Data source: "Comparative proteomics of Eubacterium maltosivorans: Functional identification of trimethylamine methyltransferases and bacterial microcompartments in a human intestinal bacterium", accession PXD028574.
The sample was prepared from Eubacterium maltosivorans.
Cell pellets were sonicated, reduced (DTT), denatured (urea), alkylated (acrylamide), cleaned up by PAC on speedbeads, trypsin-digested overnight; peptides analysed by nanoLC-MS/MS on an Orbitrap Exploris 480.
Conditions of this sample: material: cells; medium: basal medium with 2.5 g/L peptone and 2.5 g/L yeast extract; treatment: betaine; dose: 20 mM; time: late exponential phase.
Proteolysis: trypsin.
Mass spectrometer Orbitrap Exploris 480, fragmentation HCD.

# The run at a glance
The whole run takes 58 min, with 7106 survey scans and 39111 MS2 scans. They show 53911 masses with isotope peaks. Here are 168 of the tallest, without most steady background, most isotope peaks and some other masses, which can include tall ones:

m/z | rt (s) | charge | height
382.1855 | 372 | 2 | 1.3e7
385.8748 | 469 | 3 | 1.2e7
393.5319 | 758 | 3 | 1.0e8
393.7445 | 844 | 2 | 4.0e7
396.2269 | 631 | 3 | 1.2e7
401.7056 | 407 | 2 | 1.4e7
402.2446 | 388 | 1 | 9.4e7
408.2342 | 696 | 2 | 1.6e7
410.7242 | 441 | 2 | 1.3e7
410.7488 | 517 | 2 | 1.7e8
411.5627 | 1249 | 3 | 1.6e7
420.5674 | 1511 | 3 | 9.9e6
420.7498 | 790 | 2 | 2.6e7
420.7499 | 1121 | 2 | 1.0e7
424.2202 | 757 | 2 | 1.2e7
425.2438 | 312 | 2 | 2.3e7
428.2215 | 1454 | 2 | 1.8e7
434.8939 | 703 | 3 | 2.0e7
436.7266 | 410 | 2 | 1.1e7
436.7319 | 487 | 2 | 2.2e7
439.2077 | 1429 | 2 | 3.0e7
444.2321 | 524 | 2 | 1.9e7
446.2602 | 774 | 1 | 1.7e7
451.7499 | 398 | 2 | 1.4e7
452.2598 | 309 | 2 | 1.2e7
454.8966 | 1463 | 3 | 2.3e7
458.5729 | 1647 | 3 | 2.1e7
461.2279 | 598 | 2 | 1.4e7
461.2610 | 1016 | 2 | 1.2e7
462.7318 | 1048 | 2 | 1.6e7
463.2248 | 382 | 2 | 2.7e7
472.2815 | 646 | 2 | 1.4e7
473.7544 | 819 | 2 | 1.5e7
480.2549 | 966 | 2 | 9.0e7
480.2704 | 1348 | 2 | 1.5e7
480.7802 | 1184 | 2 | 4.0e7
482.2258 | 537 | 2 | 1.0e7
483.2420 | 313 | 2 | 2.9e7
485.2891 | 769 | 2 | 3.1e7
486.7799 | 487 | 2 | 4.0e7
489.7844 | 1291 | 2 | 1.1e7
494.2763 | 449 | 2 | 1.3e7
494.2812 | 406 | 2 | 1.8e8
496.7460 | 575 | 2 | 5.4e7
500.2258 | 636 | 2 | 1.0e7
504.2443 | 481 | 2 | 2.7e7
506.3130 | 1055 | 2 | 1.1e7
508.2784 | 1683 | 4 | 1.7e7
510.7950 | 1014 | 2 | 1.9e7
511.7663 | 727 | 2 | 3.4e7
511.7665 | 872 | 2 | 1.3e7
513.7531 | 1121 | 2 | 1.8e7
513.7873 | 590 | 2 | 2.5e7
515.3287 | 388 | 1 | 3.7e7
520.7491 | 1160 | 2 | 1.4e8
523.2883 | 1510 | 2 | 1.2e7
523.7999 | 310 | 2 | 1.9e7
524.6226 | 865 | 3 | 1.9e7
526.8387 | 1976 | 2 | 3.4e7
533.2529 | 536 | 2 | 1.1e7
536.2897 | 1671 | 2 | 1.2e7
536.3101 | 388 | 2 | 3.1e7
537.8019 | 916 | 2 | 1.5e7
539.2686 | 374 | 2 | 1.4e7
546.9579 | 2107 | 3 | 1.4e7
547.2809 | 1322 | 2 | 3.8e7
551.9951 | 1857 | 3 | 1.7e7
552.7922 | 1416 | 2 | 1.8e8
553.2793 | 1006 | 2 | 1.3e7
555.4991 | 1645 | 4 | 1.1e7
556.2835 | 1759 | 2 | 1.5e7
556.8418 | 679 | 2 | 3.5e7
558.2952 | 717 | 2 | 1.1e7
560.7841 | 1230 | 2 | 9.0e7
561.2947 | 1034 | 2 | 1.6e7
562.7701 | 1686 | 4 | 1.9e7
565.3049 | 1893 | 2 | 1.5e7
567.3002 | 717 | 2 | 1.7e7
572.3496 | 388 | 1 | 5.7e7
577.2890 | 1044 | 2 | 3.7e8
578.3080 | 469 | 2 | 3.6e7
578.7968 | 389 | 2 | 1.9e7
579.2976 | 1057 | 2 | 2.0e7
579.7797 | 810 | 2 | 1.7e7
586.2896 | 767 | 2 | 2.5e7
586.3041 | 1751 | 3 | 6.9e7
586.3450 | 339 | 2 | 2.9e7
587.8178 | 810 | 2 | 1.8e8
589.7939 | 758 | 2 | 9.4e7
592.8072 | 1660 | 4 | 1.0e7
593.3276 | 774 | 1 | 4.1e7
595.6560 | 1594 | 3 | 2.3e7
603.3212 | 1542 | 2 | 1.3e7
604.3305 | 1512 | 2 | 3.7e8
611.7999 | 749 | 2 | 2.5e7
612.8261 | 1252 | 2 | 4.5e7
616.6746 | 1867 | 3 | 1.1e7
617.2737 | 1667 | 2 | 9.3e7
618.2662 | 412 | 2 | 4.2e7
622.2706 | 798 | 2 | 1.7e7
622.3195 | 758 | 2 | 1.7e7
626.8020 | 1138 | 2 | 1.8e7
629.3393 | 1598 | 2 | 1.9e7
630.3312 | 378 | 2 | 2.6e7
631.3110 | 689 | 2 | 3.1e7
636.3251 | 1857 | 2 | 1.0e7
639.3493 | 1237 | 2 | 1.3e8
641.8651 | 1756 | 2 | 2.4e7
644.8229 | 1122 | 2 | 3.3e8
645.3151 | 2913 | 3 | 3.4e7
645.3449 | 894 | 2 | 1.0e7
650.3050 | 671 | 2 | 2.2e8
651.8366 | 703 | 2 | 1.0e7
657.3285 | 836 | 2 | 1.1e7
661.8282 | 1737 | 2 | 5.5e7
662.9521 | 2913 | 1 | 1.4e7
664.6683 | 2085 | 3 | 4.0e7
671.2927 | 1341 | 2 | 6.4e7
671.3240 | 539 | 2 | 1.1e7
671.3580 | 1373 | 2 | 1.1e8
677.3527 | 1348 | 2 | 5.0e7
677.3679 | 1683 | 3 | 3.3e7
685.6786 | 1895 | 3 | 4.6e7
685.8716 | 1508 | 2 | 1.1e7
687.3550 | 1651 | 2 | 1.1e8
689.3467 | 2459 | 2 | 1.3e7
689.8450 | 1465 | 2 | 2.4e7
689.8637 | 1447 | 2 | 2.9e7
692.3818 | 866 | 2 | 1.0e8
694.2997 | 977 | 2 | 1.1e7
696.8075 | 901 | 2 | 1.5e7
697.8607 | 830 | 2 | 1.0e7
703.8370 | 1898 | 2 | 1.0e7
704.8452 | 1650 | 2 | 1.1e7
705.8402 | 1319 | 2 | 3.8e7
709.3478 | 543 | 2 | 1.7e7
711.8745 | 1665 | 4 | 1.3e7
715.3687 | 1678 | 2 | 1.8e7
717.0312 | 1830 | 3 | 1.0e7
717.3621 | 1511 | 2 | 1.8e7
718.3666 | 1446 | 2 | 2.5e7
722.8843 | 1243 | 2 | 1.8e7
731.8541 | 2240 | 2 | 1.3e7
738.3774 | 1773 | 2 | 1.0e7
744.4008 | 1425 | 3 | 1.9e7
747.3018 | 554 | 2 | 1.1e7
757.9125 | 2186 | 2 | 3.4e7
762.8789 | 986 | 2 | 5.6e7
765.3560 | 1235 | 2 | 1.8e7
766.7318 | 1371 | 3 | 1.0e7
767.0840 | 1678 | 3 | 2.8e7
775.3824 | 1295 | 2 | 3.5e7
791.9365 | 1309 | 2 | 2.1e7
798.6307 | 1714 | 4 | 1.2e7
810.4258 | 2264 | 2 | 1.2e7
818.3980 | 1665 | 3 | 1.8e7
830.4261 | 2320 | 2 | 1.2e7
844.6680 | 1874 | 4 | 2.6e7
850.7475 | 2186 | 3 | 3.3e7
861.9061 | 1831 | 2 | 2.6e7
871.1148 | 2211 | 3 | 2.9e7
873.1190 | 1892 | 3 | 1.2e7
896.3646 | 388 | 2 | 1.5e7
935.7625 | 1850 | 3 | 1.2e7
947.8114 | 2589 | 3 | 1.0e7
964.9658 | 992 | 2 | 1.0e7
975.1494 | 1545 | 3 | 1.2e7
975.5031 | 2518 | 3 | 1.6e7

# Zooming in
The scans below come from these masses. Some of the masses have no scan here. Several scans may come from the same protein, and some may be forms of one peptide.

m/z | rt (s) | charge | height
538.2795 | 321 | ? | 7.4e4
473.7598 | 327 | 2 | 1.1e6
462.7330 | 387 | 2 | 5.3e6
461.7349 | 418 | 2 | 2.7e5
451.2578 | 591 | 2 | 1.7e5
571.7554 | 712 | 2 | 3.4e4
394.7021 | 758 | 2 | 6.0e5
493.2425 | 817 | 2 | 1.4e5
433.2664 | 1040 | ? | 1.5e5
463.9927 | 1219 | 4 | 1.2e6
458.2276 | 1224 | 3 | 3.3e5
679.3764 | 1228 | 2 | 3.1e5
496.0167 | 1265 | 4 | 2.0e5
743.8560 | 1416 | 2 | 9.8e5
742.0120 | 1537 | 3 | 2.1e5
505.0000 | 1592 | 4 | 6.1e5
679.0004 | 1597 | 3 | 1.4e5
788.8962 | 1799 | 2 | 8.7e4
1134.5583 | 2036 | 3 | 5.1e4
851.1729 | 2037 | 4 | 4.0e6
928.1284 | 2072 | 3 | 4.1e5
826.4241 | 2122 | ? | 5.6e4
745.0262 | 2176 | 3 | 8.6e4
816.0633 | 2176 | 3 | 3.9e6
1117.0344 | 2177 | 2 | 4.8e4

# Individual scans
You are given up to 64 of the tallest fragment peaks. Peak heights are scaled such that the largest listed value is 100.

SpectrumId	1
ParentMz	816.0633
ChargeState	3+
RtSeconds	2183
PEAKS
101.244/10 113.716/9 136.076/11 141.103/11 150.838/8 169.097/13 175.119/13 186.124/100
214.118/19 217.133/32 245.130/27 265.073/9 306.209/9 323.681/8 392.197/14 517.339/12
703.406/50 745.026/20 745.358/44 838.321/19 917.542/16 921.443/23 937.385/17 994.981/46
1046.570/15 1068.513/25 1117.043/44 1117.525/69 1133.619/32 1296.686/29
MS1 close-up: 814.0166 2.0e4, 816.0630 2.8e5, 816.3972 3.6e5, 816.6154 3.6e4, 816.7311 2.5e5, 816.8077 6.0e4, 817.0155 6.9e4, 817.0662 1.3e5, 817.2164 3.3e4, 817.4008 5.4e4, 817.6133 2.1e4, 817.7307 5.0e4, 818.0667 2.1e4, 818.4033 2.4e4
Best match: NVPFFSDEDVYSETLGETIKR (very strong)
Source protein: Dihydrodipicolinate reductase (CPZ25_000470, A0A4P9C3A1)
Interpreted peaks: 175.119 (y1), 517.339 (y4), 703.406 (y6), 917.542 (y8), 1046.570 (y9), 1133.619 (y10), 1296.686 (y11), 921.443 (y16^2), 994.981 (y17^2), 1068.513 (y18^2), 1117.043 (y19^2), 745.026 (y19^3), 214.118 (b2), 186.124 (a2), 217.133 (internal PF-CO), 245.130 (internal PF), 392.197 (internal PFF), 136.076 (immonium Y), 745.358 (y19^3 isotope)

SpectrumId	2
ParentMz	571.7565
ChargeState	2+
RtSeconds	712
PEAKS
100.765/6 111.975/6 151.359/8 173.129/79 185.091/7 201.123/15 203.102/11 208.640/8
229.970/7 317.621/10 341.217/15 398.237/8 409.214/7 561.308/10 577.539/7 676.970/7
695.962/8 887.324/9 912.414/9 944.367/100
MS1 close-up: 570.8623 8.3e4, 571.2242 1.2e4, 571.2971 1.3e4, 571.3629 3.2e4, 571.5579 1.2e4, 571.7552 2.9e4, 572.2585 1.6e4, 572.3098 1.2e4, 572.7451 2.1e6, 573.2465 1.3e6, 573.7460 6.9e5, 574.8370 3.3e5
Best match: no confident match

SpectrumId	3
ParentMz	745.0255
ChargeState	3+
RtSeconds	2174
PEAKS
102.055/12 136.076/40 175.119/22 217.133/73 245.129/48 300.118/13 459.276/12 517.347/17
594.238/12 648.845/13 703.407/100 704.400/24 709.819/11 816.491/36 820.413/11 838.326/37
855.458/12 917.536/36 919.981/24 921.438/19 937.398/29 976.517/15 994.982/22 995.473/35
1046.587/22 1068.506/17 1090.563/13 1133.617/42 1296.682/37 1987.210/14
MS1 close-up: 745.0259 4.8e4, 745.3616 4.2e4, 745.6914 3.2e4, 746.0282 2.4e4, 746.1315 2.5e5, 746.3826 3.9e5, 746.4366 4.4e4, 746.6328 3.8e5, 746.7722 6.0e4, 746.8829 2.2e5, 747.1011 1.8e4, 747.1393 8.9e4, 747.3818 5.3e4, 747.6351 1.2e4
Relative to scan 1, this peptide measures about 213.11 Da lighter. The two peak together, so the shorter may have broken off the longer in the ion source. Recurring here: that scan's y6, y8, y9, y10, y11, y16^2, y17^2 and y18^2.
Best match: PFFSDEDVYSETLGETIKR (very strong)
Source protein: Dihydrodipicolinate reductase (CPZ25_000470, A0A4P9C3A1)
Interpreted peaks: 175.119 (y1), 517.347 (y4), 703.407 (y6), 816.491 (y7), 917.536 (y8), 459.276 (y8^2), 1046.587 (y9), 1133.617 (y10), 1296.682 (y11), 648.845 (y11^2), 820.413 (y14^2), 921.438 (y16^2), 994.982 (y17^2), 1068.506 (y18^2), 245.129 (b2), 838.326 (b7), 937.398 (b8), 217.133 (a2), 102.055 (immonium E), 136.076 (immonium Y)

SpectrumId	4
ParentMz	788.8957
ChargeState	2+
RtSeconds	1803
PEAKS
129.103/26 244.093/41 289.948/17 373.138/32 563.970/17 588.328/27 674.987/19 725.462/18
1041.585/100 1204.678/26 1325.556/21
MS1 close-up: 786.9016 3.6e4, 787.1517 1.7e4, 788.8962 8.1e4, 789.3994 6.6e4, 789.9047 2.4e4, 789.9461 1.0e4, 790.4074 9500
Best match: NEEYPVLIEVSER (strong)
Source protein: Aconitate hydratase (CPZ25_009785, A0A4P9C822)
Interpreted peaks: 1041.585 (y9), 1204.678 (y10), 244.093 (b2), 373.138 (b3)

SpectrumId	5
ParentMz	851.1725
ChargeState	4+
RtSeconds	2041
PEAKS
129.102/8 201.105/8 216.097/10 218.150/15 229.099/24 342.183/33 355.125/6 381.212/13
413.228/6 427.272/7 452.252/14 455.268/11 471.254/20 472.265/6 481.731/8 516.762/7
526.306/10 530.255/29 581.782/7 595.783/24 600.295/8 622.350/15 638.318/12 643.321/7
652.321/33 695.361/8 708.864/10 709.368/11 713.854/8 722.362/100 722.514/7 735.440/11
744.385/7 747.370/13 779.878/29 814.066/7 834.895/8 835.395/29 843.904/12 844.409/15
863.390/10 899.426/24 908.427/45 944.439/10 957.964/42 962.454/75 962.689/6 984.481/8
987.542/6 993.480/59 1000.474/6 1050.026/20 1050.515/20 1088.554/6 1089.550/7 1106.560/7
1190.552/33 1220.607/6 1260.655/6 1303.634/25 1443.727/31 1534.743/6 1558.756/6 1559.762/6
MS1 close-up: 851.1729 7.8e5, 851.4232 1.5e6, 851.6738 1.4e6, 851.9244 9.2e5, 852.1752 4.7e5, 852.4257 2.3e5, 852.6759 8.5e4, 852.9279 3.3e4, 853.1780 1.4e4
Best match: SQFEKGEGVPMLIAVEQDPSGNTHDIGLAYAK (very strong)
Source protein: Ketol-acid reductoisomerase (NADP(+)) (ilvC, A0A4P9C686)
Interpreted peaks: 218.150 (y2), 381.212 (y3), 452.252 (y4), 622.350 (y6), 735.440 (y7), 987.542 (y9), 1088.554 (y10), 1443.727 (y14), 722.362 (y14^2), 1558.756 (y15), 779.878 (y15^2), 843.904 (y16^2), 908.427 (y17^2), 957.964 (y18^2), 993.480 (y19^2), 1050.026 (y20^2), 1106.560 (y21^2), 1220.607 (y23^2), 814.066 (y23^3), 216.097 (b2), 863.390 (b8), 962.454 (b9), 481.731 (b9^2), 530.255 (b10^2), 1190.552 (b11), 595.783 (b11^2), 1303.634 (b12), 652.321 (b12^2), 708.864 (b13^2), 744.385 (b14^2), 129.102 (y1-H2O), 713.854 (y14-NH3^2), 834.895 (y16-H2O^2), 835.395 (y16-NH3^2), 899.426 (y17-H2O^2), 984.481 (y19-H2O^2), 944.439 (b9-H2O), 643.321 (b12-H2O^2), 201.105 (internal PM-CO), 229.099 (internal PM), 342.183 (internal PML), 455.268 (internal PMLI), 526.306 (internal PMLIA), 709.368 (b13^2 isotope), 844.409 (y16^2 isotope), 1089.550 (y10 isotope), 1559.762 (y15 isotope)

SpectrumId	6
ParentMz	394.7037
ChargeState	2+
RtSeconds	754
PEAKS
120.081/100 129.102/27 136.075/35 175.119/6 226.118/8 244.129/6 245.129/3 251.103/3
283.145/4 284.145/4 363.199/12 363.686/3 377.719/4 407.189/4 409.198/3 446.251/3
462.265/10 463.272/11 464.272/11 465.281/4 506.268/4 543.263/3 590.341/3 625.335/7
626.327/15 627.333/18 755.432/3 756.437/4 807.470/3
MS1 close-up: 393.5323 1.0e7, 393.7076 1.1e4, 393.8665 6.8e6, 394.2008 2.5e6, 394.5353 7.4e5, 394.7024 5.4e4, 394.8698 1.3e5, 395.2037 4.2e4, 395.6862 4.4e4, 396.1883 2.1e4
Best match: not identified

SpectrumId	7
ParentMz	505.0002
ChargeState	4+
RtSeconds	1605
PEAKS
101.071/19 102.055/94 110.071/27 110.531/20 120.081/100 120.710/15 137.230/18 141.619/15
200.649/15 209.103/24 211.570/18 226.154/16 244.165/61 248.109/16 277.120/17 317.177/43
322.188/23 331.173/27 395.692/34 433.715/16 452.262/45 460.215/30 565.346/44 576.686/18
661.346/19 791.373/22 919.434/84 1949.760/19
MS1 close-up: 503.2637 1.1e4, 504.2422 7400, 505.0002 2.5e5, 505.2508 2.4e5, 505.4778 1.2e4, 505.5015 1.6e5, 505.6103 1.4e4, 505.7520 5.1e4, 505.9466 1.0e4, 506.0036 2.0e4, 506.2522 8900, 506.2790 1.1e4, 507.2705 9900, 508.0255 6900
Best match: AHGAGLT(-18.01)AEEFEEQIAHPK (very weak); AHGAGLTAE(-18.01)EFEEQIAHPK (very weak)
The doubt is over which residue is modified.
Source protein: Dihydrodipicolinate reductase (CPZ25_000470, A0A4P9C3A1), if the peptide is right
Interpreted peaks, taking the likeliest candidate: 244.165 (y2), 452.262 (y4), 565.346 (y5), 209.103 (b2), 661.346 (b8), 331.173 (b8^2), 395.692 (b9^2), 919.434 (b10), 460.215 (b10^2), 226.154 (y2-H2O), 248.109 (b3-H2O), 277.120 (internal EF), 322.188 (internal IAH), 101.071 (immonium Q), 102.055 (immonium E), 110.071 (immonium H), 120.081 (immonium F)

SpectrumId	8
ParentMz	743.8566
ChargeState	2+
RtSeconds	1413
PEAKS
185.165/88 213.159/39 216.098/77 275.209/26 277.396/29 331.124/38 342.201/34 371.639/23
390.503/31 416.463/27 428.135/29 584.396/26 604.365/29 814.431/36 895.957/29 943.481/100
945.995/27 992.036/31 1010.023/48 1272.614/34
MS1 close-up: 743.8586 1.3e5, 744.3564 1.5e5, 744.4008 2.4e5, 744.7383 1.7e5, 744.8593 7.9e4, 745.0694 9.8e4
Best match: TNDNVELYYEVK (strong)
Source protein: Alpha/beta hydrolase (CPZ25_005340, A0A4P9C652)
Interpreted peaks: 814.431 (y6), 943.481 (y7), 216.098 (b2), 331.124 (b3), 428.135 (b4-NH3), 342.201 (internal VEL)

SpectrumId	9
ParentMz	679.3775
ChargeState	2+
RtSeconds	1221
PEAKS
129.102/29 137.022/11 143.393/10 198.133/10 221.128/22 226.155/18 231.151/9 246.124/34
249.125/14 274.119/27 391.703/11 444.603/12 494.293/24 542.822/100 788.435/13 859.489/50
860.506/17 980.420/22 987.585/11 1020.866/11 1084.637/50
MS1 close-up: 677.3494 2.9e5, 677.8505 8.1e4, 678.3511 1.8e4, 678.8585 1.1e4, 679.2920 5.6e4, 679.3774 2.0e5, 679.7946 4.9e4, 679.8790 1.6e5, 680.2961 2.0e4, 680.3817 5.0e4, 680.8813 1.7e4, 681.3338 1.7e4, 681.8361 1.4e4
Best match: SWPKAEAAGLTVK (strong)
Source protein: Ketol-acid reductoisomerase (NADP(+)) (ilvC, A0A4P9C686)
Interpreted peaks: 859.489 (y9), 987.585 (y10), 494.293 (y10^2), 1084.637 (y11), 542.822 (y11^2), 274.119 (b2), 129.102 (y1-H2O), 246.124 (a2), 226.155 (internal PK)

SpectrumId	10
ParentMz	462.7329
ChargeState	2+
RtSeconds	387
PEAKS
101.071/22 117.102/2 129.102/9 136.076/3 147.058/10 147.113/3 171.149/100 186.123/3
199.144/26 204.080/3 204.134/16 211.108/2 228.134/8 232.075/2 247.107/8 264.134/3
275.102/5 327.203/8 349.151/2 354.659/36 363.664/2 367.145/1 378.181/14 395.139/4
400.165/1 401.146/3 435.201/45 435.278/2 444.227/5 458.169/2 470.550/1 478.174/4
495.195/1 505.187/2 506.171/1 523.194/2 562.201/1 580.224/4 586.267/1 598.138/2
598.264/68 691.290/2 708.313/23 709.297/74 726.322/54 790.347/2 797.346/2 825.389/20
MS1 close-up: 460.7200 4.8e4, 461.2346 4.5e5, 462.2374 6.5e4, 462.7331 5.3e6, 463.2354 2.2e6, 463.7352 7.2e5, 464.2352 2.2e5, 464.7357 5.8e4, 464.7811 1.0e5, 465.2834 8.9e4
Best match: VVQYGC(+71.04)GK (strong)
Source protein: Dihydrodipicolinate reductase (CPZ25_000470, A0A4P9C3A1)
Interpreted peaks: 147.113 (y1), 204.134 (y2), 378.181 (y3), 435.201 (y4), 598.264 (y5), 726.322 (y6), 363.664 (y6^2), 825.389 (y7), 199.144 (b2), 327.203 (b3), 129.102 (y1-H2O), 186.123 (y2-H2O), 709.297 (y6-NH3), 171.149 (a2), 204.080 (internal GC(+71.04)-CO), 228.134 (internal VQ), 232.075 (internal GC(+71.04)), 349.151 (internal QYG), 395.139 (internal YGC(+71.04)), 523.194 (internal QYGC(+71.04)), 101.071 (immonium Q), 136.076 (immonium Y)

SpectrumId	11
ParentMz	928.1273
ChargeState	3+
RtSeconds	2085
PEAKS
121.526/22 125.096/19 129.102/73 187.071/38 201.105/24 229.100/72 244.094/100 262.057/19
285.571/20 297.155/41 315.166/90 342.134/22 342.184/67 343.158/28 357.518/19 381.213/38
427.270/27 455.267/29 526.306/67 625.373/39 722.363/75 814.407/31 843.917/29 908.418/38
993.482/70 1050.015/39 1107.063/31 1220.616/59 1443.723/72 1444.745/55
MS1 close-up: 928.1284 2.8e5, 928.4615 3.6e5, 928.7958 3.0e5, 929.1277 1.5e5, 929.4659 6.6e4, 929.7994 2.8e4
Relative to scan 5, the neutral mass is about 619.30 Da lighter. Shared peaks include scan 5's y3, y14, y14^2, y16^2, y17^2, y19^2, y20^2 and y23^2. Shifted by that mass: that scan's b8 to 244.094 (b3 here), b9 to 343.158 (b4 here).
Best match: GEGVPMLIAVEQDPSGNTHDIGLAYAK (strong)
Source protein: Ketol-acid reductoisomerase (NADP(+)) (ilvC, A0A4P9C686)
Interpreted peaks: 381.213 (y3), 1443.723 (y14), 722.363 (y14^2), 843.917 (y16^2), 908.418 (y17^2), 993.482 (y19^2), 1050.015 (y20^2), 1220.616 (y23^2), 187.071 (b2), 244.094 (b3), 343.158 (b4), 129.102 (y1-H2O), 315.166 (a4), 201.105 (internal PM-CO), 229.100 (internal PM), 342.184 (internal PML), 455.267 (internal PMLI), 526.306 (internal PMLIA), 625.373 (internal PMLIAV)

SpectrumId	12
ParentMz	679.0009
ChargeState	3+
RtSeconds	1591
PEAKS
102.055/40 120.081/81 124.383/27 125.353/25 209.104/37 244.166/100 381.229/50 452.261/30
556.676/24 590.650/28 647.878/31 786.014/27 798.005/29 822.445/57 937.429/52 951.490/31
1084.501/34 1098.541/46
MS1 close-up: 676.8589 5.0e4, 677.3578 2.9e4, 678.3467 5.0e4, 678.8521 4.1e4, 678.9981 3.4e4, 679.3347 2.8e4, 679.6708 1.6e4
Best match: AHGAGLTAEEFEEQIAHPK (strong)
Source protein: Dihydrodipicolinate reductase (CPZ25_000470, A0A4P9C3A1)
Interpreted peaks: 244.166 (y2), 381.229 (y3), 452.261 (y4), 822.445 (y7), 951.490 (y8), 1098.541 (y9), 209.104 (b2), 937.429 (b10), 1084.501 (b11), 102.055 (immonium E), 120.081 (immonium F)

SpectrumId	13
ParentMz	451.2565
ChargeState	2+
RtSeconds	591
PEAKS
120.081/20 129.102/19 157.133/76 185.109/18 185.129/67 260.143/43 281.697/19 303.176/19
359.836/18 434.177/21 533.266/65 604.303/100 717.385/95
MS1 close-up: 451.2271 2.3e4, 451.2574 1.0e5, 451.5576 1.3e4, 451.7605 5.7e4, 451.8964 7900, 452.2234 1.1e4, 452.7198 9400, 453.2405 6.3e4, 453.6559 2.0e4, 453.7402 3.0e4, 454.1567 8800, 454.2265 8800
Best match: ALLATEQR (very strong)
Source protein: Endonuclease VIII (CPZ25_019905, A0A4P9CEY0)
Interpreted peaks: 303.176 (y2), 533.266 (y4), 604.303 (y5), 717.385 (y6), 185.129 (b2), 157.133 (a2)

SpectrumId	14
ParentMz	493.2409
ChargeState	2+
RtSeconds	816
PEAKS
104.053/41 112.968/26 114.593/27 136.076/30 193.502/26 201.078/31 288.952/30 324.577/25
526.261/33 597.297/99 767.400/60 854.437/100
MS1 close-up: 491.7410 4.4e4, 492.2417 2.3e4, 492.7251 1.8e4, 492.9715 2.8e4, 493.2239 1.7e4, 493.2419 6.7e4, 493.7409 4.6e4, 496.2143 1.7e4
Best match: MSGIASYTR (very strong)
Source protein: Probable nicotinate-nucleotide pyrophosphorylase [carboxylating] (nadC, A0A4P9C6X5)
Interpreted peaks: 526.261 (y4), 597.297 (y5), 767.400 (y7), 854.437 (y8), 104.053 (immonium M), 136.076 (immonium Y)

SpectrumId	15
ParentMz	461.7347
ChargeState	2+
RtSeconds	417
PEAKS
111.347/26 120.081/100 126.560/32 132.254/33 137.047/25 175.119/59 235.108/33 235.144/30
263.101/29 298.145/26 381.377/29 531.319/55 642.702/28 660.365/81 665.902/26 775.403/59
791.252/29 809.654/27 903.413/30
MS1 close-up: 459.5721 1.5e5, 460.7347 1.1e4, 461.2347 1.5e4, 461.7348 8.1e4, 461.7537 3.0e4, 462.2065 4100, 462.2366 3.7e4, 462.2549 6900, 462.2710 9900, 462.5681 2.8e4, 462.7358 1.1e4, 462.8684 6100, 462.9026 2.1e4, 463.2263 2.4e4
Best match: FDEIKDR (strong)
Source protein: Phosphate butyryltransferase (CPZ25_017115, A0A4P9CBH7)
Interpreted peaks: 175.119 (y1), 531.319 (y4), 660.365 (y5), 775.403 (y6), 263.101 (b2), 235.108 (a2), 120.081 (immonium F)

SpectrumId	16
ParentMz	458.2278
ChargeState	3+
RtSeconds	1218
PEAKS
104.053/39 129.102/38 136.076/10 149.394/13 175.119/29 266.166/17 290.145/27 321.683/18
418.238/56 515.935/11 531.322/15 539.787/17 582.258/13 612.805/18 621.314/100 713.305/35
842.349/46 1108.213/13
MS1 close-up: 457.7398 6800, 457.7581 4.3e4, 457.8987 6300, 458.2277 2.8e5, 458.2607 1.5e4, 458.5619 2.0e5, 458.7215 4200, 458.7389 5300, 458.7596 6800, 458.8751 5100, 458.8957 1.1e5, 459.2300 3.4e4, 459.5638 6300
Relative to scan 15, this peptide measures about 450.21 Da heavier. Recurring here: scan 15's y1 and y4. Moved by the same mass: that scan's b2 to 713.305 (b5 here).
Best match: MYRFDEIKDR (very strong)
Source protein: Phosphate butyryltransferase (CPZ25_017115, A0A4P9CBH7)
Interpreted peaks: 175.119 (y1), 290.145 (y2), 418.238 (y3), 531.322 (y4), 266.166 (y4^2), 539.787 (y8^2), 621.314 (y9^2), 713.305 (b5), 842.349 (b6), 321.683 (y5-H2O^2), 612.805 (y9-NH3^2), 104.053 (immonium M), 136.076 (immonium Y)

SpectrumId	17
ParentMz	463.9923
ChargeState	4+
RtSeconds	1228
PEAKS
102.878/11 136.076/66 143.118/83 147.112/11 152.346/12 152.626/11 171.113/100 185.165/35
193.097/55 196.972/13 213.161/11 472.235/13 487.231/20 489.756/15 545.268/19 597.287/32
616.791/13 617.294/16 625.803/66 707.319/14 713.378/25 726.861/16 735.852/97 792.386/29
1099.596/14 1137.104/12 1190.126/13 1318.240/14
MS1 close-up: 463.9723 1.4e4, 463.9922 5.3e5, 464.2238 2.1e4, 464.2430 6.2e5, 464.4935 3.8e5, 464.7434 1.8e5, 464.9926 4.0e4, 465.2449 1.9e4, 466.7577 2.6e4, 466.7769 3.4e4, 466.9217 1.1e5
Best match: VAVIGYGSQGHAHALNMK (strong)
Source protein: Ketol-acid reductoisomerase (NADP(+)) (ilvC, A0A4P9C686)
Interpreted peaks: 147.112 (y1), 713.378 (y6), 489.756 (y9^2), 597.287 (y11^2), 625.803 (y12^2), 735.852 (y14^2), 792.386 (y15^2), 171.113 (b2), 545.268 (y10-NH3^2), 616.791 (y12-H2O^2), 617.294 (y12-NH3^2), 143.118 (a2), 136.076 (immonium Y)

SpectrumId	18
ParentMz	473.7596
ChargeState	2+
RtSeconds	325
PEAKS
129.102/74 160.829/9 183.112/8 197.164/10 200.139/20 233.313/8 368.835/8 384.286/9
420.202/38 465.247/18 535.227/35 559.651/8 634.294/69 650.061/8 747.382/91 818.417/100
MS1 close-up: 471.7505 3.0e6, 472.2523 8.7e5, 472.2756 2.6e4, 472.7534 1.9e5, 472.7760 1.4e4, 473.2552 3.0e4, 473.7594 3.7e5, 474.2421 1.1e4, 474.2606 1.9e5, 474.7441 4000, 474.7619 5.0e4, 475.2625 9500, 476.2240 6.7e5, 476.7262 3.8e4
Best match: KAVAMVDGR (strong)
Source protein: Probable nicotinate-nucleotide pyrophosphorylase [carboxylating] (nadC, A0A4P9C6X5)
Interpreted peaks: 747.382 (y7), 818.417 (y8), 200.139 (b2), 183.112 (b2-NH3), 465.247 (p-NH3^2)

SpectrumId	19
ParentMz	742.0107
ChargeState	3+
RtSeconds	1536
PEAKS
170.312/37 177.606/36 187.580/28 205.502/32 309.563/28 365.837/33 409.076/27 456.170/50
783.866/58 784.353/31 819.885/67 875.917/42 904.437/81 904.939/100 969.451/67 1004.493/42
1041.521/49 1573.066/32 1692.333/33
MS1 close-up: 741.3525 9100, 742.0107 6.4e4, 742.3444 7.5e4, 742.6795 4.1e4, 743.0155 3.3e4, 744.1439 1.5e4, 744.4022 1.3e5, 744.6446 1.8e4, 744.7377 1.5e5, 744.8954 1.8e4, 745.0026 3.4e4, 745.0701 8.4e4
Best match: ESAEGLATACLHHTPSDEEVK (weak)
Source protein: Alpha/beta hydrolase (CPZ25_005340, A0A4P9C652), if the peptide is right
Interpreted peaks: 904.437 (y8), 783.866 (y14^2), 875.917 (y16^2), 1004.493 (y19^2), 456.170 (b5-H2O)

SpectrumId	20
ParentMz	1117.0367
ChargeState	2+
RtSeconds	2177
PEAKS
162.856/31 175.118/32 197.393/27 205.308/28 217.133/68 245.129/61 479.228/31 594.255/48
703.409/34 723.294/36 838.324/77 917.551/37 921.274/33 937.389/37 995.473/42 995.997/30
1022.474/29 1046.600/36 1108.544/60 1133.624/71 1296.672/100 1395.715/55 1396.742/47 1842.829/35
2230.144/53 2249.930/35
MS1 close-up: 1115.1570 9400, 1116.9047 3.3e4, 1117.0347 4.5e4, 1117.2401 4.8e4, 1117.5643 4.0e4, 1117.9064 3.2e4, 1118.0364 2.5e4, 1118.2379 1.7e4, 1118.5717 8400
The same neutral mass as scan 3, in a different charge state and at about the same time. The peaks in common include that scan's b7, b8, y1, y6, y8, y9, y10 and y11.
Best match: PFFSDEDVYSETLGETIKR (very strong)
Source protein: Dihydrodipicolinate reductase (CPZ25_000470, A0A4P9C3A1)
Interpreted peaks: 175.118 (y1), 703.409 (y6), 917.551 (y8), 1046.600 (y9), 1133.624 (y10), 1296.672 (y11), 245.129 (b2), 479.228 (b4), 594.255 (b5), 723.294 (b6), 838.324 (b7), 937.389 (b8), 217.133 (a2), 1108.544 (p-NH3^2)

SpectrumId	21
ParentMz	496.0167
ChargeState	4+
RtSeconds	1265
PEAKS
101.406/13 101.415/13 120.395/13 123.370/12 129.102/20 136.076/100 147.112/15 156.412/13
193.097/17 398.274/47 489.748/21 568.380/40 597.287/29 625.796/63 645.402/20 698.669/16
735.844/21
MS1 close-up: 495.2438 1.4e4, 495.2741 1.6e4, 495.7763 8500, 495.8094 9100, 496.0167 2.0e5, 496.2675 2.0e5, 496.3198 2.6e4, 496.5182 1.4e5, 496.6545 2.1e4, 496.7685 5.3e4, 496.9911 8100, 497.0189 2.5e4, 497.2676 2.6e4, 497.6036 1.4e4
Compared with scan 17, this peptide measures about 128.10 Da heavier. The peaks in common include that scan's y1, y9^2, y11^2, y12^2 and y14^2.
Best match: KVAVIGYGSQGHAHALNMK (strong)
Source protein: Ketol-acid reductoisomerase (NADP(+)) (ilvC, A0A4P9C686)
Interpreted peaks: 147.112 (y1), 489.748 (y9^2), 597.287 (y11^2), 625.796 (y12^2), 735.844 (y14^2), 398.274 (b4), 568.380 (b6), 129.102 (y1-H2O), 136.076 (immonium Y)

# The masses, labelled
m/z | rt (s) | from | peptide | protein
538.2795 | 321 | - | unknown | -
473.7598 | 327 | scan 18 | KAVAMVDGR | nadC
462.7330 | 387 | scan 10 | VVQYGC(+71.04)GK | Dihydrodipicolinate reductase (A0A4P9C3A1)
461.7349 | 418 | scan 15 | FDEIKDR | Phosphate butyryltransferase (A0A4P9CBH7)
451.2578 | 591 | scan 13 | ALLATEQR | Endonuclease VIII (A0A4P9CEY0)
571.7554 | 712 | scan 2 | unknown | -
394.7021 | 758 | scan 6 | unknown | -
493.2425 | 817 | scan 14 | MSGIASYTR | nadC
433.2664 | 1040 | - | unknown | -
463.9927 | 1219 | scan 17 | VAVIGYGSQGHAHALNMK | ilvC
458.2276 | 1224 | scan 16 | MYRFDEIKDR | Phosphate butyryltransferase (A0A4P9CBH7)
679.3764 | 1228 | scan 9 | SWPKAEAAGLTVK | ilvC
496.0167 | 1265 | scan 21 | KVAVIGYGSQGHAHALNMK | ilvC
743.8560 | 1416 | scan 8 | TNDNVELYYEVK | Alpha/beta hydrolase (A0A4P9C652)
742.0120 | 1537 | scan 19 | ESAEGLATACLHHTPSDEEVK (uncertain) | Alpha/beta hydrolase (A0A4P9C652), if the peptide is right
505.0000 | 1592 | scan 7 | AHGAGLT(-18.01)AEEFEEQIAHPK (only a guess) | Dihydrodipicolinate reductase (A0A4P9C3A1), if the peptide is right
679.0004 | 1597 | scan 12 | AHGAGLTAEEFEEQIAHPK | Dihydrodipicolinate reductase (A0A4P9C3A1)
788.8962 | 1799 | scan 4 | NEEYPVLIEVSER | Aconitate hydratase (A0A4P9C822)
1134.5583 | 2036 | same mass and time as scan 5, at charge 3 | SQFEKGEGVPMLIAVEQDPSGNTHDIGLAYAK | ilvC
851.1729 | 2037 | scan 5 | SQFEKGEGVPMLIAVEQDPSGNTHDIGLAYAK | ilvC
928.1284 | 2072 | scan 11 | GEGVPMLIAVEQDPSGNTHDIGLAYAK | ilvC
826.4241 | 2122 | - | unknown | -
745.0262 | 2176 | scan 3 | PFFSDEDVYSETLGETIKR | Dihydrodipicolinate reductase (A0A4P9C3A1)
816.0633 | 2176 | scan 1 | NVPFFSDEDVYSETLGETIKR | Dihydrodipicolinate reductase (A0A4P9C3A1)
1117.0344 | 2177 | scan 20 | PFFSDEDVYSETLGETIKR | Dihydrodipicolinate reductase (A0A4P9C3A1)

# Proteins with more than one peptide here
- Scans 1, 3, 10, 12 and 20: 4 peptides of Dihydrodipicolinate reductase (CPZ25_000470, A0A4P9C3A1). These scans cover residues 8-15, 178-196 and 225-245 of its 347 residues. Scan 7 may belong here too.
- Scans 5, 9, 11, 17 and 21: 5 peptides of Ketol-acid reductoisomerase (NADP(+)) (ilvC, A0A4P9C686). These scans cover residues 19-37, 53-65 and 139-170 of its 329 residues.
- Scans 14 and 18: 2 peptides of Probable nicotinate-nucleotide pyrophosphorylase [carboxylating] (nadC, A0A4P9C6X5). These scans cover residues 111-119 and 229-237 of its 286 residues.
- Scans 15 and 16: 2 peptides of Phosphate butyryltransferase (CPZ25_017115, A0A4P9CBH7). These scans cover residues 1-10 of its 304 residues.